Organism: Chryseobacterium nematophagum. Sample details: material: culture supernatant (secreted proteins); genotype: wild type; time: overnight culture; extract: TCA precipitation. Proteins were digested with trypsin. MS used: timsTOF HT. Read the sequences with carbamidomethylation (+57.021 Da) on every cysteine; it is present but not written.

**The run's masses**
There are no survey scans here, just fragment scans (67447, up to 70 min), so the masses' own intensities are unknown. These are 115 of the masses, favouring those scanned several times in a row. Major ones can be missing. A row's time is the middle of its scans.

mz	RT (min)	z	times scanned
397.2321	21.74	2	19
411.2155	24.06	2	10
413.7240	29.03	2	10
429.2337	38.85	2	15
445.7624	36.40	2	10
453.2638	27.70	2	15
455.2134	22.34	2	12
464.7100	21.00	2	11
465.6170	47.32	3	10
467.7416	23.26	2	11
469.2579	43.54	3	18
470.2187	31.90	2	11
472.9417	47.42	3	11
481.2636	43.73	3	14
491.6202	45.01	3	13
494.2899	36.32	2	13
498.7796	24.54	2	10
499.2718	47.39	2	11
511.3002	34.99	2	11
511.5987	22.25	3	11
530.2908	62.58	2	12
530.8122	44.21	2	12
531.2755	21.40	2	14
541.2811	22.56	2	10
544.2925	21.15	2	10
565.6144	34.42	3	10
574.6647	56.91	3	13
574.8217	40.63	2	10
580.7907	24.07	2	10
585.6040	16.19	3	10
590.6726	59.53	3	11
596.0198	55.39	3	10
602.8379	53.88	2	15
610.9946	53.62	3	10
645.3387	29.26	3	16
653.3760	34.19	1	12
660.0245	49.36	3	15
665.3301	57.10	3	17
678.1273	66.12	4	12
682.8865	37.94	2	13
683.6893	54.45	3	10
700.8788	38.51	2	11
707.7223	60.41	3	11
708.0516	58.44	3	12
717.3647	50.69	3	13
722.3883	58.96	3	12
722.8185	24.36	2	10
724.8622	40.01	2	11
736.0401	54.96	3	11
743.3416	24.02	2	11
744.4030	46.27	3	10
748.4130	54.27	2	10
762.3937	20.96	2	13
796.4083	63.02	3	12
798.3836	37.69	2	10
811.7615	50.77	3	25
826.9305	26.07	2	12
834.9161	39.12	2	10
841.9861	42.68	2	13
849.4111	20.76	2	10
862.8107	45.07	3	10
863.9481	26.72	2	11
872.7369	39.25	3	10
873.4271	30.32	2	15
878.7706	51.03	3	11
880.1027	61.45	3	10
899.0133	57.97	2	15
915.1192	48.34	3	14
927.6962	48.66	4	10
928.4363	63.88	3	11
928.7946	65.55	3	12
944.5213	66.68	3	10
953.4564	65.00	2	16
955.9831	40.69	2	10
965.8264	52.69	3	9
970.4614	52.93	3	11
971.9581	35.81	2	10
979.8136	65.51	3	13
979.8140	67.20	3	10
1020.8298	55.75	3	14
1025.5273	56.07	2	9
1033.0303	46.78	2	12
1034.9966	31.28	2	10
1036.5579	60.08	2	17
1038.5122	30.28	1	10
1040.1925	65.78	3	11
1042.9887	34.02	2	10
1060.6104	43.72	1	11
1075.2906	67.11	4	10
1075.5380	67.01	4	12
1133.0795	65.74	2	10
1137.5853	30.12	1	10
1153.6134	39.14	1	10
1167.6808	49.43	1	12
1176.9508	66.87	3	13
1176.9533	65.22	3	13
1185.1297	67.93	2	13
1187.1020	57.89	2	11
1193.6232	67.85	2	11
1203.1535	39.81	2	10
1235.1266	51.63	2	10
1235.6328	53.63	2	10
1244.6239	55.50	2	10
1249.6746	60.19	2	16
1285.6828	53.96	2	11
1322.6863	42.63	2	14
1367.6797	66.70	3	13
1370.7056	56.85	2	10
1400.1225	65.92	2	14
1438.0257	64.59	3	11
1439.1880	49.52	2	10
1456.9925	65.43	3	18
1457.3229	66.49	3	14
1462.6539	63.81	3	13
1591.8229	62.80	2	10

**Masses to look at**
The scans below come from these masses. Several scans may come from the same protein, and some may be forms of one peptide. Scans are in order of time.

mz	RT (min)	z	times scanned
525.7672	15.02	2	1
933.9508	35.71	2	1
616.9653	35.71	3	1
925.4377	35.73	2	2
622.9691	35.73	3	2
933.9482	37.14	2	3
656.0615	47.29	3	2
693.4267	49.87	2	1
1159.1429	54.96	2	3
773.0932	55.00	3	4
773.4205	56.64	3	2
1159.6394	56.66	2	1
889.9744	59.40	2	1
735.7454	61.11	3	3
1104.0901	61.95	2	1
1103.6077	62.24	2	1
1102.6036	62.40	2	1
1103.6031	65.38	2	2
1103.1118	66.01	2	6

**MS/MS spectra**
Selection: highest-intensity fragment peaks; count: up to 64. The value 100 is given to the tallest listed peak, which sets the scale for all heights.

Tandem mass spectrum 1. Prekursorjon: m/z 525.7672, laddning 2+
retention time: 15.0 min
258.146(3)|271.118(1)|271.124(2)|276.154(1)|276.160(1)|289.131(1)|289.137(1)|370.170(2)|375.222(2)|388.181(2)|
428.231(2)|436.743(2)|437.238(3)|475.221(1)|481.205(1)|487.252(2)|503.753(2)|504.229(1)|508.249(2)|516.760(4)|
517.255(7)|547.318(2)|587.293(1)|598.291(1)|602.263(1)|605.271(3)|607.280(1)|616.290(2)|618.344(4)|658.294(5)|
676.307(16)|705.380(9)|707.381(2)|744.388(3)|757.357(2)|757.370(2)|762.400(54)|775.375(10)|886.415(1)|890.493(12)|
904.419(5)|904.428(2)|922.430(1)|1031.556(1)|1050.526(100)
Putative peptide: CKGSATAVEK
ID confidence: very strong, 99%
Marked peaks:
ion	m/z
precursor	1050.526
y8	762.400
b7	676.307
y9	890.493
b8	775.375
y7	705.380
precursor-NH3++	517.255
b7-H2O	658.294
b9	904.419
y6	618.344
precursor-H2O++	516.760
b6	605.271
y9-NH3++	437.238
y2-H2O	258.146
y8-H2O	744.388
y3	375.222
y9-H2O++	436.743
b8-H2O	757.370
b2-H2O	271.124
y2	276.154
b2	289.131
b9-H2O	886.415
b5	504.229

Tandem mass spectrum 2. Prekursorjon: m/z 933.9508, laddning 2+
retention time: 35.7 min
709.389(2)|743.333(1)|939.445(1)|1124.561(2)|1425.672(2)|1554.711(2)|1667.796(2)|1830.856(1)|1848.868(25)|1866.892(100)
Putative peptide: QAIEWDGKDDFGSTVAK
ID confidence: strong, 90%
Marked peaks:
ion	m/z
precursor	1866.892
y13	1425.672
y15	1667.796
y14	1554.711
y11	1124.561
y7	709.389
b6	743.333
y9	939.445

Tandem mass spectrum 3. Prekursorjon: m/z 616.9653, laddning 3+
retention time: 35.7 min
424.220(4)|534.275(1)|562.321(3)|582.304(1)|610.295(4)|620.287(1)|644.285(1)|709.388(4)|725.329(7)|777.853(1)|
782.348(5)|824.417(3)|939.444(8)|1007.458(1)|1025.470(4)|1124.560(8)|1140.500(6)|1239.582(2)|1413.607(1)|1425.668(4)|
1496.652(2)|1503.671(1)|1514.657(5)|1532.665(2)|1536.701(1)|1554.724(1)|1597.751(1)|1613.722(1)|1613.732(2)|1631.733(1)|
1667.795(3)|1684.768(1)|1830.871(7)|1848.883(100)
Putative peptide: none found

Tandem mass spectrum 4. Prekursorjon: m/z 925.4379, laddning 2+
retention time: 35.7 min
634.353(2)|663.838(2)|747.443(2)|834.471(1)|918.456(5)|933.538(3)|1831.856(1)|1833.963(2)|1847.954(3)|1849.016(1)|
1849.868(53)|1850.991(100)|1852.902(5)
Putative peptide: (pyro)-QAIEWDGKDDFGSTVAK
ID confidence: weak, 60%
Marked peaks:
ion	m/z
precursor	1849.868
Apparently also in the isolation window: KGVSYVLSVPVNNTSGTK, charge 2, m/z 925.51; its peaks: b6 634.353, b7 747.443, b8 834.471, b9 933.538

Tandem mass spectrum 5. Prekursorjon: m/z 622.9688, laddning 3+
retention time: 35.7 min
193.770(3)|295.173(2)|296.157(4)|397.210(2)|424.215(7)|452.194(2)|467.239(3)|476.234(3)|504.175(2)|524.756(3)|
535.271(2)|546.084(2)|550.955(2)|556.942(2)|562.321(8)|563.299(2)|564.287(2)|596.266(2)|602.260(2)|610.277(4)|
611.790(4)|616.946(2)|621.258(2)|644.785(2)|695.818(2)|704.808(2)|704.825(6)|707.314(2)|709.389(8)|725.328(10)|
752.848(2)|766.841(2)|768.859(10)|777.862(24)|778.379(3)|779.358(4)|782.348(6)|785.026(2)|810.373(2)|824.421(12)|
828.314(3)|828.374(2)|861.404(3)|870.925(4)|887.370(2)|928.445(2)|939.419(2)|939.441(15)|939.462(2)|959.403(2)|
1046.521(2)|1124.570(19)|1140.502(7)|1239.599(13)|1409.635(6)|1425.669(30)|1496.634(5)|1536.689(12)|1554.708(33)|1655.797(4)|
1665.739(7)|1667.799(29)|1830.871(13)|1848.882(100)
Same neutral mass as scan 2, at another charge and at about the same time. Shared peaks include scan 2's y7, y9, y11, y13, y14 and y15.
Putative peptide: QAIEWDGKDDFGSTVAK
ID confidence: very strong, 99%
Marked peaks:
ion	m/z
y14	1554.708
y13	1425.669
y15	1667.799
y14++	777.862
y11	1124.570
y9	939.441
y12	1239.599
y8	824.421
y14-H2O	1536.689
b13++	725.328
y14-H2O++	768.859
y6	562.321
y7	709.389
b4-H2O	424.215
b10-H2O	1140.502
b7-H2O	782.348
y13-NH3++	704.825
y12-NH3++	611.790
b3-NH3	296.157
y16-NH3++	861.404
b8	928.445
b11-NH3++	644.785
b3-H2O	295.173
b14-H2O++	766.841

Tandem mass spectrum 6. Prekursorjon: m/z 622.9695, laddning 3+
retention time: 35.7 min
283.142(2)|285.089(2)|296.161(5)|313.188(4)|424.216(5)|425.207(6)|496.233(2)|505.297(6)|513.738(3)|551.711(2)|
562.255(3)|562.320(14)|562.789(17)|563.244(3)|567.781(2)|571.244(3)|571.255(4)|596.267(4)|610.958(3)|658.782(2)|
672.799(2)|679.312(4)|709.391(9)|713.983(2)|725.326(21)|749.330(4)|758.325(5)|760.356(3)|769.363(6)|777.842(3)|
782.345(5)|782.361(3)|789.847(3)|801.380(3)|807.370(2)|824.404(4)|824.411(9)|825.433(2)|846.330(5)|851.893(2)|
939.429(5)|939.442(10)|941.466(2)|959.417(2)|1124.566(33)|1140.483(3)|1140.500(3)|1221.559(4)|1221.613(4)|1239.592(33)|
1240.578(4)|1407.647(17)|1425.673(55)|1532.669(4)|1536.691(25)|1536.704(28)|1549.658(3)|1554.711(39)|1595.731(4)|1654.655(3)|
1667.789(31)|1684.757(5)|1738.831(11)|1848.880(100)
The same neutral mass as scan 2, at another charge and at about the same time. The peaks in common include that scan's y7, y9, y11, y13, y14 and y15.
Putative peptide: QAIEWDGKDDFGSTVAK
ID confidence: very strong, 99%
Marked peaks:
ion	m/z
y13	1425.673
y14	1554.711
y12	1239.592
y11	1124.566
y15	1667.789
y14-H2O	1536.691
b13++	725.326
y13-H2O	1407.647
y11++	562.789
y6	562.320
y16	1738.831
y9	939.442
y7	709.391
y8	824.411
b4-NH3	425.207
y5	505.297
b4-H2O	424.216
b7-H2O	782.345
b3-NH3	296.161
y12-H2O	1221.559
b3	313.188
b14-H2O	1532.669
y14++	777.842
b10-H2O	1140.500
b9-NH3++	513.738
b10-NH3++	571.244
b12-H2O++	672.799
b16-H2O++	851.893

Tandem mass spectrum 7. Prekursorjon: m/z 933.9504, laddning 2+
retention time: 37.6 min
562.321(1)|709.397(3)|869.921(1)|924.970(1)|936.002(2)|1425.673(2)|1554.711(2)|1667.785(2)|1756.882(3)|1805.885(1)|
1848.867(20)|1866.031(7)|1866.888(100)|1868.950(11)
Same neutral mass as scan 6, in a different charge state, but 2 min later. The peaks in common include that scan's y6, y7, y13, y14 and y15.
Putative peptide: QAIEWDGKDDFGSTVAK
ID confidence: strong, 90%
Marked peaks:
ion	m/z
precursor	1866.888
y7	709.397
y14	1554.711
y13	1425.673
y15	1667.785
y6	562.321
y16++	869.921

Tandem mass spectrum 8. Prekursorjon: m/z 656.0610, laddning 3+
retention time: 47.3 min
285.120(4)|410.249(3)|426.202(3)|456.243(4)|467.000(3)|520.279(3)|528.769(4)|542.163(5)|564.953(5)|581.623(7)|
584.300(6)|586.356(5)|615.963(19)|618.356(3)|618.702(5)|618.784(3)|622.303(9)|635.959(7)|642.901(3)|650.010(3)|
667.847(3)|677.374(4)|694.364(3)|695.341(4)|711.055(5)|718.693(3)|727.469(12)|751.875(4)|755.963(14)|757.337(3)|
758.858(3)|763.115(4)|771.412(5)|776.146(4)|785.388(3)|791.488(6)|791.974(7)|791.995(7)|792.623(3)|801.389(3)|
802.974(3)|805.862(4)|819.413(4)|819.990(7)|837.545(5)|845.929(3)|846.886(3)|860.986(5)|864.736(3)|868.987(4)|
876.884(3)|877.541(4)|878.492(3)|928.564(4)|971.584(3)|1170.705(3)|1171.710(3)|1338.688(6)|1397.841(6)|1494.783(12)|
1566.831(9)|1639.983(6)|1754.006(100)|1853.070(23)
Putative peptide: IVN(deam)GALNISIDKPSGIIIK
ID confidence: strong, 90%
Marked peaks:
ion	m/z
y17	1754.006
y18	1853.070
y14++	755.963
y7	727.469
y16++	819.990
y15++ isotope	791.995
y13	1397.841
y15++	791.488
y17-NH3++	868.987
b5	456.243
y11 isotope	1171.710
y11	1170.705

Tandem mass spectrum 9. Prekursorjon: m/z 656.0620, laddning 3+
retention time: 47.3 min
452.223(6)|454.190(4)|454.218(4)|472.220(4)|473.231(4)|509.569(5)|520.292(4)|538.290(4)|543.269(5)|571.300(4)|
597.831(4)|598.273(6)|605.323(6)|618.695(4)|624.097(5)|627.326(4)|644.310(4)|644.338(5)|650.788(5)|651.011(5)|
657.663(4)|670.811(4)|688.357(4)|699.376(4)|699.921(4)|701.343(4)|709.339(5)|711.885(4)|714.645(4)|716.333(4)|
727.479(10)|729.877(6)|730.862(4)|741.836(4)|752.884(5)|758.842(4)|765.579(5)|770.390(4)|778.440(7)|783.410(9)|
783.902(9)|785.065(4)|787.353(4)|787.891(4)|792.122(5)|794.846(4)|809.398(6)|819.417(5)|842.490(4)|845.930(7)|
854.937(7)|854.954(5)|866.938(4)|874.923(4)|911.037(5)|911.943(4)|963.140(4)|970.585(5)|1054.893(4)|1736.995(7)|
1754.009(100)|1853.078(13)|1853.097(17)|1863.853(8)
Putative peptide: IVNGALN(deam)ISIDKPSGIIIK
ID confidence: very weak, 35%
Competing matches: IVN(deam)GALNISIDKPSGIIIK [very weak, 20%]
Marked peaks for the leading candidate:
ion	m/z
y17	1754.009
y18	1853.078
y7	727.479
b8-H2O	778.440
y17-NH3	1736.995
y9	970.585
y13++	699.921

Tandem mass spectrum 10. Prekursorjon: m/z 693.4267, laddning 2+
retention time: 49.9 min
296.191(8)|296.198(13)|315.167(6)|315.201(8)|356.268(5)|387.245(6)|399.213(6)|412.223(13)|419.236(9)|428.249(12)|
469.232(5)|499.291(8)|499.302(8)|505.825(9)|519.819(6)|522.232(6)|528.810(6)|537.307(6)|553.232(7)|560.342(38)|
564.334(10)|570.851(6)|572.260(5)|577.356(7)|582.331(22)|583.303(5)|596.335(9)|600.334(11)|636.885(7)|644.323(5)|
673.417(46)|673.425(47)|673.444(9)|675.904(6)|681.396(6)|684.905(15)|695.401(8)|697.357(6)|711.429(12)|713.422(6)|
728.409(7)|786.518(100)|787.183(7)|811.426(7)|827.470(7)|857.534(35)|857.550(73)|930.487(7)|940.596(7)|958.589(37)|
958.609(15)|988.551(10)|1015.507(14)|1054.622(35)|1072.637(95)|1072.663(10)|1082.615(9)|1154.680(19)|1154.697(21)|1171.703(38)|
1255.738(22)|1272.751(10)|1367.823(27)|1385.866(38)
Putative peptide: ITVNTAIISNIVK
ID confidence: very strong, 99%
Marked peaks:
ion	m/z
y7	786.518
y10	1072.637
y8	857.550
y6	673.425
y11	1171.703
y5	560.342
y9	958.589
y10-H2O	1054.622
b6-H2O	582.331
y12-NH3	1255.738
y11-NH3	1154.680
precursor-NH3++	684.905
b3-H2O	296.198
b4	428.249
b6	600.334
y12	1272.751
b7-H2O	695.401
y9-H2O	940.596
y12++	636.885
y11-H2O++	577.356
int TVN	315.167
b7	713.422
b6-NH3	583.303

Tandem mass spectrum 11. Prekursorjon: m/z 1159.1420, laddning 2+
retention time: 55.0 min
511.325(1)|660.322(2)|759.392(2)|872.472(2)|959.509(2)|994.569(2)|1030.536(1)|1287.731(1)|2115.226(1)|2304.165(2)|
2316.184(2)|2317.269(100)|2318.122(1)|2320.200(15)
Putative peptide: SDTEKVVISAPQDIINYVVVK
ID confidence: strong, 90%
Marked peaks:
ion	m/z
precursor	2317.269
b8	872.472
b7	759.392
b9	959.509
b6	660.322
y11	1287.731
y19	2115.226
b10	1030.536

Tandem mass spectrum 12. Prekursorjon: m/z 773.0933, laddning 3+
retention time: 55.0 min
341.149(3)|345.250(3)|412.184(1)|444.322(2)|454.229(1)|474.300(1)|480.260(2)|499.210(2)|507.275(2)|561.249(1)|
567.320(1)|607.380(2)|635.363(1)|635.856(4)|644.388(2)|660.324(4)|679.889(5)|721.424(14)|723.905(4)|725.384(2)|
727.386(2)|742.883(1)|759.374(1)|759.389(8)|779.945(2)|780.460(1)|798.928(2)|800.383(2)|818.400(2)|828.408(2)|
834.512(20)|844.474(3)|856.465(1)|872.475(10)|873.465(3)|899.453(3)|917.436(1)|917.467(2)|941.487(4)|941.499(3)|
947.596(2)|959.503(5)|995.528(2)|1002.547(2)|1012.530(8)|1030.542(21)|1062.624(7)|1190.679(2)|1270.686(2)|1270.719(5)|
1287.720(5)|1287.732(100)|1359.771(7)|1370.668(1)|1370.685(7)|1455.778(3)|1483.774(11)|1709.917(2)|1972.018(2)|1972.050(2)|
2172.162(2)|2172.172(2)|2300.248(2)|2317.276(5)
Same neutral mass as scan 11, at another charge and at about the same time. Shared peaks include scan 11's b6, b7, b8, b9, b10 and y11.
Putative peptide: SDTEKVVISAPQDIINYVVVK
ID confidence: very strong, 99%
Marked peaks:
ion	m/z
y11	1287.732
b10	1030.542
y7	834.512
y6	721.424
b14	1483.774
b8	872.475
b10-H2O	1012.530
b7	759.389
y9	1062.624
b13	1370.685
y12++	679.889
precursor	2317.276
b9	959.503
y11-NH3	1270.719
b6	660.324
y11-NH3++	635.856
y3	345.250
int PQD	341.149
a8	844.474
b9-H2O	941.499
a14	1455.778
y4	444.322
a10	1002.547
y5	607.380
y8	947.596
b15++	798.928
b9++	480.260
y10	1190.679
y14++	779.945
y8++	474.300
int PQDI	454.229
b5	561.249
int APQD	412.184
y11-H2O++	635.363

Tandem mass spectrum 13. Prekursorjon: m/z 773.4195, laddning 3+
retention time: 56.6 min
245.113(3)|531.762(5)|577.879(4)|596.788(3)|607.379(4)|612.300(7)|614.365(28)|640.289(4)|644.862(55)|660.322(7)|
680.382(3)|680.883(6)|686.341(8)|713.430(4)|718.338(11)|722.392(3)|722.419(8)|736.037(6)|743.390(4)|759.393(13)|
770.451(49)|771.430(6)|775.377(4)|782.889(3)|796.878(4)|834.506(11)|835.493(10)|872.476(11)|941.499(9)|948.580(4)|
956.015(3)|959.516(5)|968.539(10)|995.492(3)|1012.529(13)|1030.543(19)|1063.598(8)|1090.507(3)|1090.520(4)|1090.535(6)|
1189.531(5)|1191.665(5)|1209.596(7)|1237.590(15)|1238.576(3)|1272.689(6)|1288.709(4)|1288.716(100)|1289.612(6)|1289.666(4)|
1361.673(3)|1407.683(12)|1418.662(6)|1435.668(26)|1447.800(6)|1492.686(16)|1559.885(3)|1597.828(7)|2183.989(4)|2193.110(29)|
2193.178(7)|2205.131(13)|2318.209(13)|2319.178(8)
Compared with scan 11, the neutral mass is about 0.97 Da heavier. The peaks in common include that scan's b6, b7, b8, b9 and b10. Shifted by that mass: that scan's y11 to 1288.716.
Putative peptide: SDTEKVVISAPQDIIN(deam)YVVVK
ID confidence: very strong, 98%
Marked peaks:
ion	m/z
y11	1288.716
y11++	644.862
b10	1030.543
b10-H2O	1012.529
b7	759.393
b8	872.476
y7	835.493
b9-H2O	941.499
y9	1063.598
b6	660.322
y14-H2O++	771.430
y10	1191.665
b9	959.516
y8	948.580
y5	607.379
y14	1559.885
y12++	680.382

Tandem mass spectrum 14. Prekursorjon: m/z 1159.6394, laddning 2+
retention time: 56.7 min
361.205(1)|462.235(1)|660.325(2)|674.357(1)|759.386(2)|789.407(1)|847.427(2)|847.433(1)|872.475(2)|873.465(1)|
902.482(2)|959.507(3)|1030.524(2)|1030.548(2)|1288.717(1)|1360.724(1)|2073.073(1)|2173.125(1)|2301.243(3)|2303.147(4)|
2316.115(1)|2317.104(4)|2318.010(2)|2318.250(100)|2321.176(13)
Putative peptide: SDTEKVVISAPQ(deam)DIINYVVVK
ID confidence: weak, 45%
Competing matches: SDTEKVVISAPQDIIN(deam)YVVVK [very weak, 25%]; SDTEKVVISAPQDIINYVVVK isolated at M+1 [very weak, 10%]
Marked peaks for the leading candidate:
ion	m/z
precursor	2318.250
b9	959.507
b7	759.386
b10	1030.548
b8	872.475
b6	660.325
b16-H2O++	847.433
b19	2073.073
y11	1288.717

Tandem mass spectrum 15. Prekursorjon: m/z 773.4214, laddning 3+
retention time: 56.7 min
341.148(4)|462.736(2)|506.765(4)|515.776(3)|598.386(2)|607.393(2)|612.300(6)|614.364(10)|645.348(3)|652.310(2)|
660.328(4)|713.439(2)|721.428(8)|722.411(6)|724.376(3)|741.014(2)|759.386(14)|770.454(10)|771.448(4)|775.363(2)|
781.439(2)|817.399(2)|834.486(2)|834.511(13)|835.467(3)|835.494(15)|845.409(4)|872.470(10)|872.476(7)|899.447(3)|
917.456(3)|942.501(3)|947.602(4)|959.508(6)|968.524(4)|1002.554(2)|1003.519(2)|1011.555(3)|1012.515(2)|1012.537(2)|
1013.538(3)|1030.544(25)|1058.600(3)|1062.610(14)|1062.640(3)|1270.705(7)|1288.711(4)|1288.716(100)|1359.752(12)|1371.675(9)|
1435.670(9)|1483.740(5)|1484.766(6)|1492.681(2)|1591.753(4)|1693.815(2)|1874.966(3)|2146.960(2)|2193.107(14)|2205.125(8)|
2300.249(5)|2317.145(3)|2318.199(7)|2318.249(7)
Same precursor as scan 13 and at about the same time. A modification may sit on another residue here, which would move the fragments between the two sites. Shared peaks include scan 13's b6, b7, b8, b9, b10, y5 and y11.
Putative peptide: SDTEKVVISAPQ(deam)DIINYVVVK
ID confidence: very strong, 98%
Marked peaks:
ion	m/z
y11	1288.716
b10	1030.544
y9	1062.610
b7	759.386
y7	834.511
y12	1359.752
b8	872.470
b13	1371.675
y6	721.428
precursor	2318.249
y11-H2O	1270.705
b9	959.508
b14	1484.766
y14-H2O++	771.448
b10-H2O++	506.765
b6	660.328
y8	947.602
b10++	515.776
y19++	1058.600
b17	1874.966
a10	1002.554
y5	607.393
b10-H2O	1012.537

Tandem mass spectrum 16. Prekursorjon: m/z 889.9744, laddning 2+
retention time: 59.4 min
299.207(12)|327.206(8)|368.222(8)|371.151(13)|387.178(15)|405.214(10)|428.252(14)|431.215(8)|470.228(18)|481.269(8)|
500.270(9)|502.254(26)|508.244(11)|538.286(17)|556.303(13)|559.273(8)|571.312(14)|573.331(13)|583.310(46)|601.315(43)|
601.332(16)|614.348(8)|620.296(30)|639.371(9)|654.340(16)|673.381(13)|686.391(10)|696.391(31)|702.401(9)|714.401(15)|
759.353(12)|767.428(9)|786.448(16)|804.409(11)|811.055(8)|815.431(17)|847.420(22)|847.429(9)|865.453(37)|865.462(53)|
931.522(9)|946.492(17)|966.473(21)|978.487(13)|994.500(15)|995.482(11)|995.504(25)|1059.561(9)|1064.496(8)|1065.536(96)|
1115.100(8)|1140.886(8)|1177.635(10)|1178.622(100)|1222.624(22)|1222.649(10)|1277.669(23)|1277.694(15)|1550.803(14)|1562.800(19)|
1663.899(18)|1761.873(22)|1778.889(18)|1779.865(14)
Putative peptide: TISQ(deam)AVIAEPFLQ(deam)GFR
ID confidence: strong, 85%
Marked peaks:
ion	m/z
y10	1178.622
y9	1065.536
b6-H2O	583.310
b6	601.315
y7	865.453
b7-H2O	696.391
b5	502.254
y8	994.500
y11	1277.694
b7	714.401
y4	508.244
b8-H2O	767.428
b4	431.215

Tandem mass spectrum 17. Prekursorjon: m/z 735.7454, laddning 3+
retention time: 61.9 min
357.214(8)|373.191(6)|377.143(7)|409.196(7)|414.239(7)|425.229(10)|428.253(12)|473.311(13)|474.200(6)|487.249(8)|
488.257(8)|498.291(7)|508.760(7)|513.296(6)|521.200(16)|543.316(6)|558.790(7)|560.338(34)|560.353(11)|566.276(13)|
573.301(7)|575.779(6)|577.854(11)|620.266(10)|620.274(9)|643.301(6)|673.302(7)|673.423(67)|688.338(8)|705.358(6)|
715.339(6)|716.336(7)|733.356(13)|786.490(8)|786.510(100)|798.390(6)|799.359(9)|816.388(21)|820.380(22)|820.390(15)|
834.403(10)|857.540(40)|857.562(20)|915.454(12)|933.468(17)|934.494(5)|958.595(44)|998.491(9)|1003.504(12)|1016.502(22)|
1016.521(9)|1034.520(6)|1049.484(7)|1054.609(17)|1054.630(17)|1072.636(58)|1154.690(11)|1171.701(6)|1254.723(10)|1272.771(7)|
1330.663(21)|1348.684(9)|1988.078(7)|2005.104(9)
Relative to scan 10, this peptide measures about 819.38 Da heavier. Recurring here: scan 10's y5, y6, y7, y8, y9, y10, y11 and y12.
Putative peptide: TVVGSFNDITVNTAIISNIVK
ID confidence: very strong, 99%
Marked peaks:
ion	m/z
y7	786.510
y6	673.423
y10	1072.636
y9	958.595
y8	857.540
y5	560.338
b8	820.380
b10-H2O	1016.502
b13-H2O	1330.663
b9	933.468
y10-H2O	1054.630
y4	473.311
int ITVN	428.253
b9-H2O	915.454
y11-NH3	1154.690
y11-NH3++	577.854
y12-H2O	1254.723
y19	2005.104
b13	1348.684
b4	357.214
b7-NH3	688.338
y19-NH3	1988.078
y12	1272.771
b6-H2O	573.301
y11	1171.701
y5-NH3	543.316
b10	1034.520
b7	705.358

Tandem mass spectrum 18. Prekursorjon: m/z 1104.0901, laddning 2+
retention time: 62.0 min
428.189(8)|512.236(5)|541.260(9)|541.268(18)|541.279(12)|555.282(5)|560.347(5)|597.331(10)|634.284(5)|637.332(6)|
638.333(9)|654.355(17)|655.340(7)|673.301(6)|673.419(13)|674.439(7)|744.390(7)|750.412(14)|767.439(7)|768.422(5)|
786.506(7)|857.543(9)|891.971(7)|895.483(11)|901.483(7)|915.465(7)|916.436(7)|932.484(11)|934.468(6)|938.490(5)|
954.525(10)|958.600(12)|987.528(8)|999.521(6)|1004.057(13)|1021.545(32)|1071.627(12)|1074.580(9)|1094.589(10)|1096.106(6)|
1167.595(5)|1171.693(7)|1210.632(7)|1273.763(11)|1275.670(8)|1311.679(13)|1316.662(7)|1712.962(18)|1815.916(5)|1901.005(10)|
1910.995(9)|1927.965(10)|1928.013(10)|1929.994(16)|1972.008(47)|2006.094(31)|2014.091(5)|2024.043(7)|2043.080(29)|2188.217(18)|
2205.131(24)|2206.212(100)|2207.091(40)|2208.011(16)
Putative peptide: TVVGSFN(deam)DITVNTAIISNIVK isolated at M+1
ID confidence: moderate, 65%
Competing matches: TVVGSFN(deam)DITVN(deam)TAIISNIVK [very weak, 15%]
Marked peaks for the leading candidate:
ion	m/z
precursor	2206.212
y19	2006.094
b20-NH3	2043.080
y6	673.419
y9	958.600
precursor-H2O++	1094.589
y8	857.543
y7	786.506
b9-H2O	916.436
y11	1171.693
b9	934.468
y5	560.347

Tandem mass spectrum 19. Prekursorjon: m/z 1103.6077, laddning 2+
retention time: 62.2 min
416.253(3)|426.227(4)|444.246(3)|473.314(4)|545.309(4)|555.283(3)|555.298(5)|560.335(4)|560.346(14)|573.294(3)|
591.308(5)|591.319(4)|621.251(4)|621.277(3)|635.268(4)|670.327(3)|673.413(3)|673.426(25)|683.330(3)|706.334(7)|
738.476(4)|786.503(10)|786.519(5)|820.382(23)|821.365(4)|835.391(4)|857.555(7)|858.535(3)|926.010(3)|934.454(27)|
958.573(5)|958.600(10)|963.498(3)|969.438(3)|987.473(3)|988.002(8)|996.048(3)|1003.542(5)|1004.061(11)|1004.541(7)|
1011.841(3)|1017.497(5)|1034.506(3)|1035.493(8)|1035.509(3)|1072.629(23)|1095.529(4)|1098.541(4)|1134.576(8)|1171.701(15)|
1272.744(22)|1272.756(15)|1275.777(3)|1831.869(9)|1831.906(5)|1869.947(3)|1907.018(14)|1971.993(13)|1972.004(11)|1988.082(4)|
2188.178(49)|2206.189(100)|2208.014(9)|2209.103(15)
Against scan 17, the neutral mass is about 0.99 Da heavier. Recurring here: scan 17's y5, y6, y7, y8, y9, y10, y11 and y12. Shifted by that mass: that scan's b7 to 706.334, b8 to 821.365, b9 to 934.454, b10 to 1035.493.
Putative peptide: TVVGSFN(deam)DITVNTAIISNIVK
ID confidence: very strong, 98%
Marked peaks:
ion	m/z
precursor	2206.189
b9	934.454
y6	673.426
y10	1072.629
y11	1171.701
y12	1272.756
y18	1907.018
y9	958.600
y7	786.503
b10	1035.493
b11	1134.576
b7	706.334
y8	857.555
y19++	1003.542
b10-H2O	1017.497
b6	591.319
y19-H2O	1988.082
b8	821.365
b5-H2O	426.227
y4	473.314
y5	560.335
a5	416.253
b6-H2O	573.294
b5	444.246

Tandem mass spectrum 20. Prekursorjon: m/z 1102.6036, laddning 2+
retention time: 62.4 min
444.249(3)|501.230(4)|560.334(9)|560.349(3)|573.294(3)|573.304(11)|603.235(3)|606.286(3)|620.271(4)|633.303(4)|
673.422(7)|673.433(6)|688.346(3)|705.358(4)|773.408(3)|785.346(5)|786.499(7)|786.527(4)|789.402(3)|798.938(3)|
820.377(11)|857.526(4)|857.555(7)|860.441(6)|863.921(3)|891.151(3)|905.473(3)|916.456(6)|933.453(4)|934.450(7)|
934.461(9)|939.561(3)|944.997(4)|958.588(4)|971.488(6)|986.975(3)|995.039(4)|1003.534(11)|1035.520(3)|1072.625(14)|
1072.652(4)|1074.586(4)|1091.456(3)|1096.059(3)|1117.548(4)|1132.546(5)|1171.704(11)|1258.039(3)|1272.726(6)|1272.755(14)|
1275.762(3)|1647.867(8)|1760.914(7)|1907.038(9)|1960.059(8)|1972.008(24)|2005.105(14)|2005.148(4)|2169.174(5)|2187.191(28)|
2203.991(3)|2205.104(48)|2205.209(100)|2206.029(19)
Putative peptide: TVVGSFNDVTVNNAIISNIVK
ID confidence: strong, 90%
Marked peaks:
ion	m/z
b8	820.377
b6-H2O	573.304
y5	560.334
y7	786.499
y6	673.422
y8	857.555
b7	705.358
b5	444.249
y15-NH3++	798.938

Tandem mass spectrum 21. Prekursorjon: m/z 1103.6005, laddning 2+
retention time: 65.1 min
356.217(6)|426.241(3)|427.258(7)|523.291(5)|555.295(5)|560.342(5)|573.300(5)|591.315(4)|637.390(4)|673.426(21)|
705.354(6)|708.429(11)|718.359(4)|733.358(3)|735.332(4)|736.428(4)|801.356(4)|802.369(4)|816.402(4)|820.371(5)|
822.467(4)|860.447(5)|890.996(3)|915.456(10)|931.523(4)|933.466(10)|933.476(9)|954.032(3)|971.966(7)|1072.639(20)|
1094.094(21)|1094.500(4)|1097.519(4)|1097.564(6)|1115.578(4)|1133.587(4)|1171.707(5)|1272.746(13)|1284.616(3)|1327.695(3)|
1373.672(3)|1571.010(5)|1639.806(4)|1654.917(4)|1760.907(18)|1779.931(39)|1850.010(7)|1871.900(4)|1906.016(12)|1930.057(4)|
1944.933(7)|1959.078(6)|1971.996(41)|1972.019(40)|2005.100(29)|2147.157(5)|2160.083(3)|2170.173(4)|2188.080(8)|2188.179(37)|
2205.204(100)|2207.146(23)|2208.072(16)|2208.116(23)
Putative peptide: TVVGSFNDITVNTAIISNIVK isolated at M+1
ID confidence: strong, 90%
Marked peaks:
ion	m/z
precursor	2205.204
y19	2005.100
y6	673.426
y10	1072.639
y12	1272.746
y18	1906.016
b9-H2O	915.456
b9	933.466
b7	705.354
b6-H2O	573.300
y11	1171.707
y5	560.342
b6	591.315
b11	1133.587
b11-H2O	1115.578
b8-H2O	802.369
b5-H2O	426.241

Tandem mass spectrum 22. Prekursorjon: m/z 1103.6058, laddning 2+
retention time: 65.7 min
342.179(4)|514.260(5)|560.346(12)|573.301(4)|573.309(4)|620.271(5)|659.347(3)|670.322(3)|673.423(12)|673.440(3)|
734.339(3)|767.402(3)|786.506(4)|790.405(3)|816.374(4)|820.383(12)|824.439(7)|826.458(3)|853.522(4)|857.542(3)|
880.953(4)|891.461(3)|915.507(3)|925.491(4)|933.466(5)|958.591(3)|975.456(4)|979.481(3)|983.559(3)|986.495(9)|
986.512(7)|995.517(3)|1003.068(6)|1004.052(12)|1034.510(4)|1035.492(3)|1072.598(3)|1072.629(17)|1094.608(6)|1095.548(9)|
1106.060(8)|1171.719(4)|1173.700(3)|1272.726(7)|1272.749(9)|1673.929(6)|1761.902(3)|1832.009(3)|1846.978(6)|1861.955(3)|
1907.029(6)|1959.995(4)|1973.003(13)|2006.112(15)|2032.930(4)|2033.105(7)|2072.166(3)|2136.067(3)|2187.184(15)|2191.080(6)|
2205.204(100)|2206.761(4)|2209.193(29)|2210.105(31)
Putative peptide: TVVGSFNDITVNTAIISNIVK isolated at M+1
ID confidence: strong, 85%
Marked peaks:
ion	m/z
precursor	2205.204
y10	1072.629
y5	560.346
y6	673.423
b8	820.383
y12	1272.749
precursor-NH3++	1094.608
b9	933.466
b10	1034.510
b6-H2O	573.301
y7	786.506
y9	958.591
y8	857.542

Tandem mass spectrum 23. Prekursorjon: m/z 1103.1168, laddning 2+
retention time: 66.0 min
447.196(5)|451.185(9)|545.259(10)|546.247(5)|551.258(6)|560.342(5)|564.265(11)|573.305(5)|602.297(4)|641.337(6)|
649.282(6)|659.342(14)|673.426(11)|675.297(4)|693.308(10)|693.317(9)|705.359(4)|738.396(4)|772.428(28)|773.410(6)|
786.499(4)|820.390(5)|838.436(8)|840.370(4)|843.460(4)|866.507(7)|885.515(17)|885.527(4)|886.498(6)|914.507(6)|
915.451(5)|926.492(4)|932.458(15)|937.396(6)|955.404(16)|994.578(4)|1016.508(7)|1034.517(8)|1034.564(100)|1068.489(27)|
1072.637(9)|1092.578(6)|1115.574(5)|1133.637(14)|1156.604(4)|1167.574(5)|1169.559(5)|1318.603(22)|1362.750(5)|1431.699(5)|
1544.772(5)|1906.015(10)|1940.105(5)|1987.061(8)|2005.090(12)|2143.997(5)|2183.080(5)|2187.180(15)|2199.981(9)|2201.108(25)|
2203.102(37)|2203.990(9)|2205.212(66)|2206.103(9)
The same neutral mass as scan 17, at another charge, but 4 min later. Recurring here: scan 17's b7, b8, b10, y5, y6, y7, y10 and y19.
Putative peptide: TVVGSFNDITVNTAIISNIVK
ID confidence: strong, 90%
Marked peaks:
ion	m/z
precursor	2205.212
y19	2005.090
y6	673.426
y18	1906.015
y10	1072.637
b10	1034.517
b10-H2O	1016.508
y5	560.342
b11-H2O	1115.574
b8	820.390
b9-H2O	915.451
b6-H2O	573.305
b7	705.359
y7	786.499

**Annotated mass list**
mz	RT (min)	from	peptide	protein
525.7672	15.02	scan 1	CKGSATAVEK	Gingipain domain-containing protein (A0A3M7L9W7)
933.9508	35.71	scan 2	QAIEWDGKDDFGSTVAK	Gingipain domain-containing protein (A0A3M7L9W7)
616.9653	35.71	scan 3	not assigned	-
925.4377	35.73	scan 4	(pyro)-QAIEWDGKDDFGSTVAK (uncertain)	Gingipain domain-containing protein (A0A3M7L9W7), if the peptide is right
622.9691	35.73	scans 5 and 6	QAIEWDGKDDFGSTVAK	Gingipain domain-containing protein (A0A3M7L9W7)
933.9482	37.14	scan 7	QAIEWDGKDDFGSTVAK	Gingipain domain-containing protein (A0A3M7L9W7)
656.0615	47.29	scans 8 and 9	IVN(deam)GALNISIDKPSGIIIK	Putative auto-transporter adhesin head GIN domain-containing protein (A0A3M7LCZ9)
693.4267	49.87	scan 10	ITVNTAIISNIVK	Putative auto-transporter adhesin head GIN domain-containing protein (A0A3M7LCZ9)
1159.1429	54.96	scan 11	SDTEKVVISAPQDIINYVVVK	Putative auto-transporter adhesin head GIN domain-containing protein (A0A3M7LCZ9)
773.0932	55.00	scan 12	SDTEKVVISAPQDIINYVVVK	Putative auto-transporter adhesin head GIN domain-containing protein (A0A3M7LCZ9)
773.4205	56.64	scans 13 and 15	SDTEKVVISAPQDIIN(deam)YVVVK	Putative auto-transporter adhesin head GIN domain-containing protein (A0A3M7LCZ9)
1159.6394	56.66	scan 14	SDTEKVVISAPQ(deam)DIINYVVVK (only a guess)	Putative auto-transporter adhesin head GIN domain-containing protein (A0A3M7LCZ9), if the peptide is right
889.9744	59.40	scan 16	TISQ(deam)AVIAEPFLQ(deam)GFR	Gingipain domain-containing protein (A0A3M7L9W7)
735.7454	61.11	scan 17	TVVGSFNDITVNTAIISNIVK	Putative auto-transporter adhesin head GIN domain-containing protein (A0A3M7LCZ9)
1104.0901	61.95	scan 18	TVVGSFN(deam)DITVNTAIISNIVK isolated at M+1 (uncertain)	Putative auto-transporter adhesin head GIN domain-containing protein (A0A3M7LCZ9), if the peptide is right
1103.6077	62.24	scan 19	TVVGSFN(deam)DITVNTAIISNIVK	Putative auto-transporter adhesin head GIN domain-containing protein (A0A3M7LCZ9)
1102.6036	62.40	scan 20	TVVGSFNDVTVNNAIISNIVK	a variant or close relative of Putative auto-transporter adhesin head GIN domain-containing protein (A0A3M7LCZ9)
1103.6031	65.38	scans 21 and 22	TVVGSFNDITVNTAIISNIVK isolated at M+1	Putative auto-transporter adhesin head GIN domain-containing protein (A0A3M7LCZ9)
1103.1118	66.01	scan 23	TVVGSFNDITVNTAIISNIVK	Putative auto-transporter adhesin head GIN domain-containing protein (A0A3M7LCZ9)

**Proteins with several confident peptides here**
- Scans 1, 2, 5, 6, 7 and 16: 3 peptides of Gingipain domain-containing protein (D1632_07895, A0A3M7L9W7). These scans cover residues 1241-1256, 1260-1276 and 1293-1302 of its 1307 residues. Scan 4 may belong here too.
- Scans 8, 10, 11, 12, 13, 15, 17, 19, 20, 21, 22 and 23: 5 peptides of Putative auto-transporter adhesin head GIN domain-containing protein (D1632_05585, A0A3M7LCZ9) or of its close relatives. Scans 9, 14 and 18 may belong here too.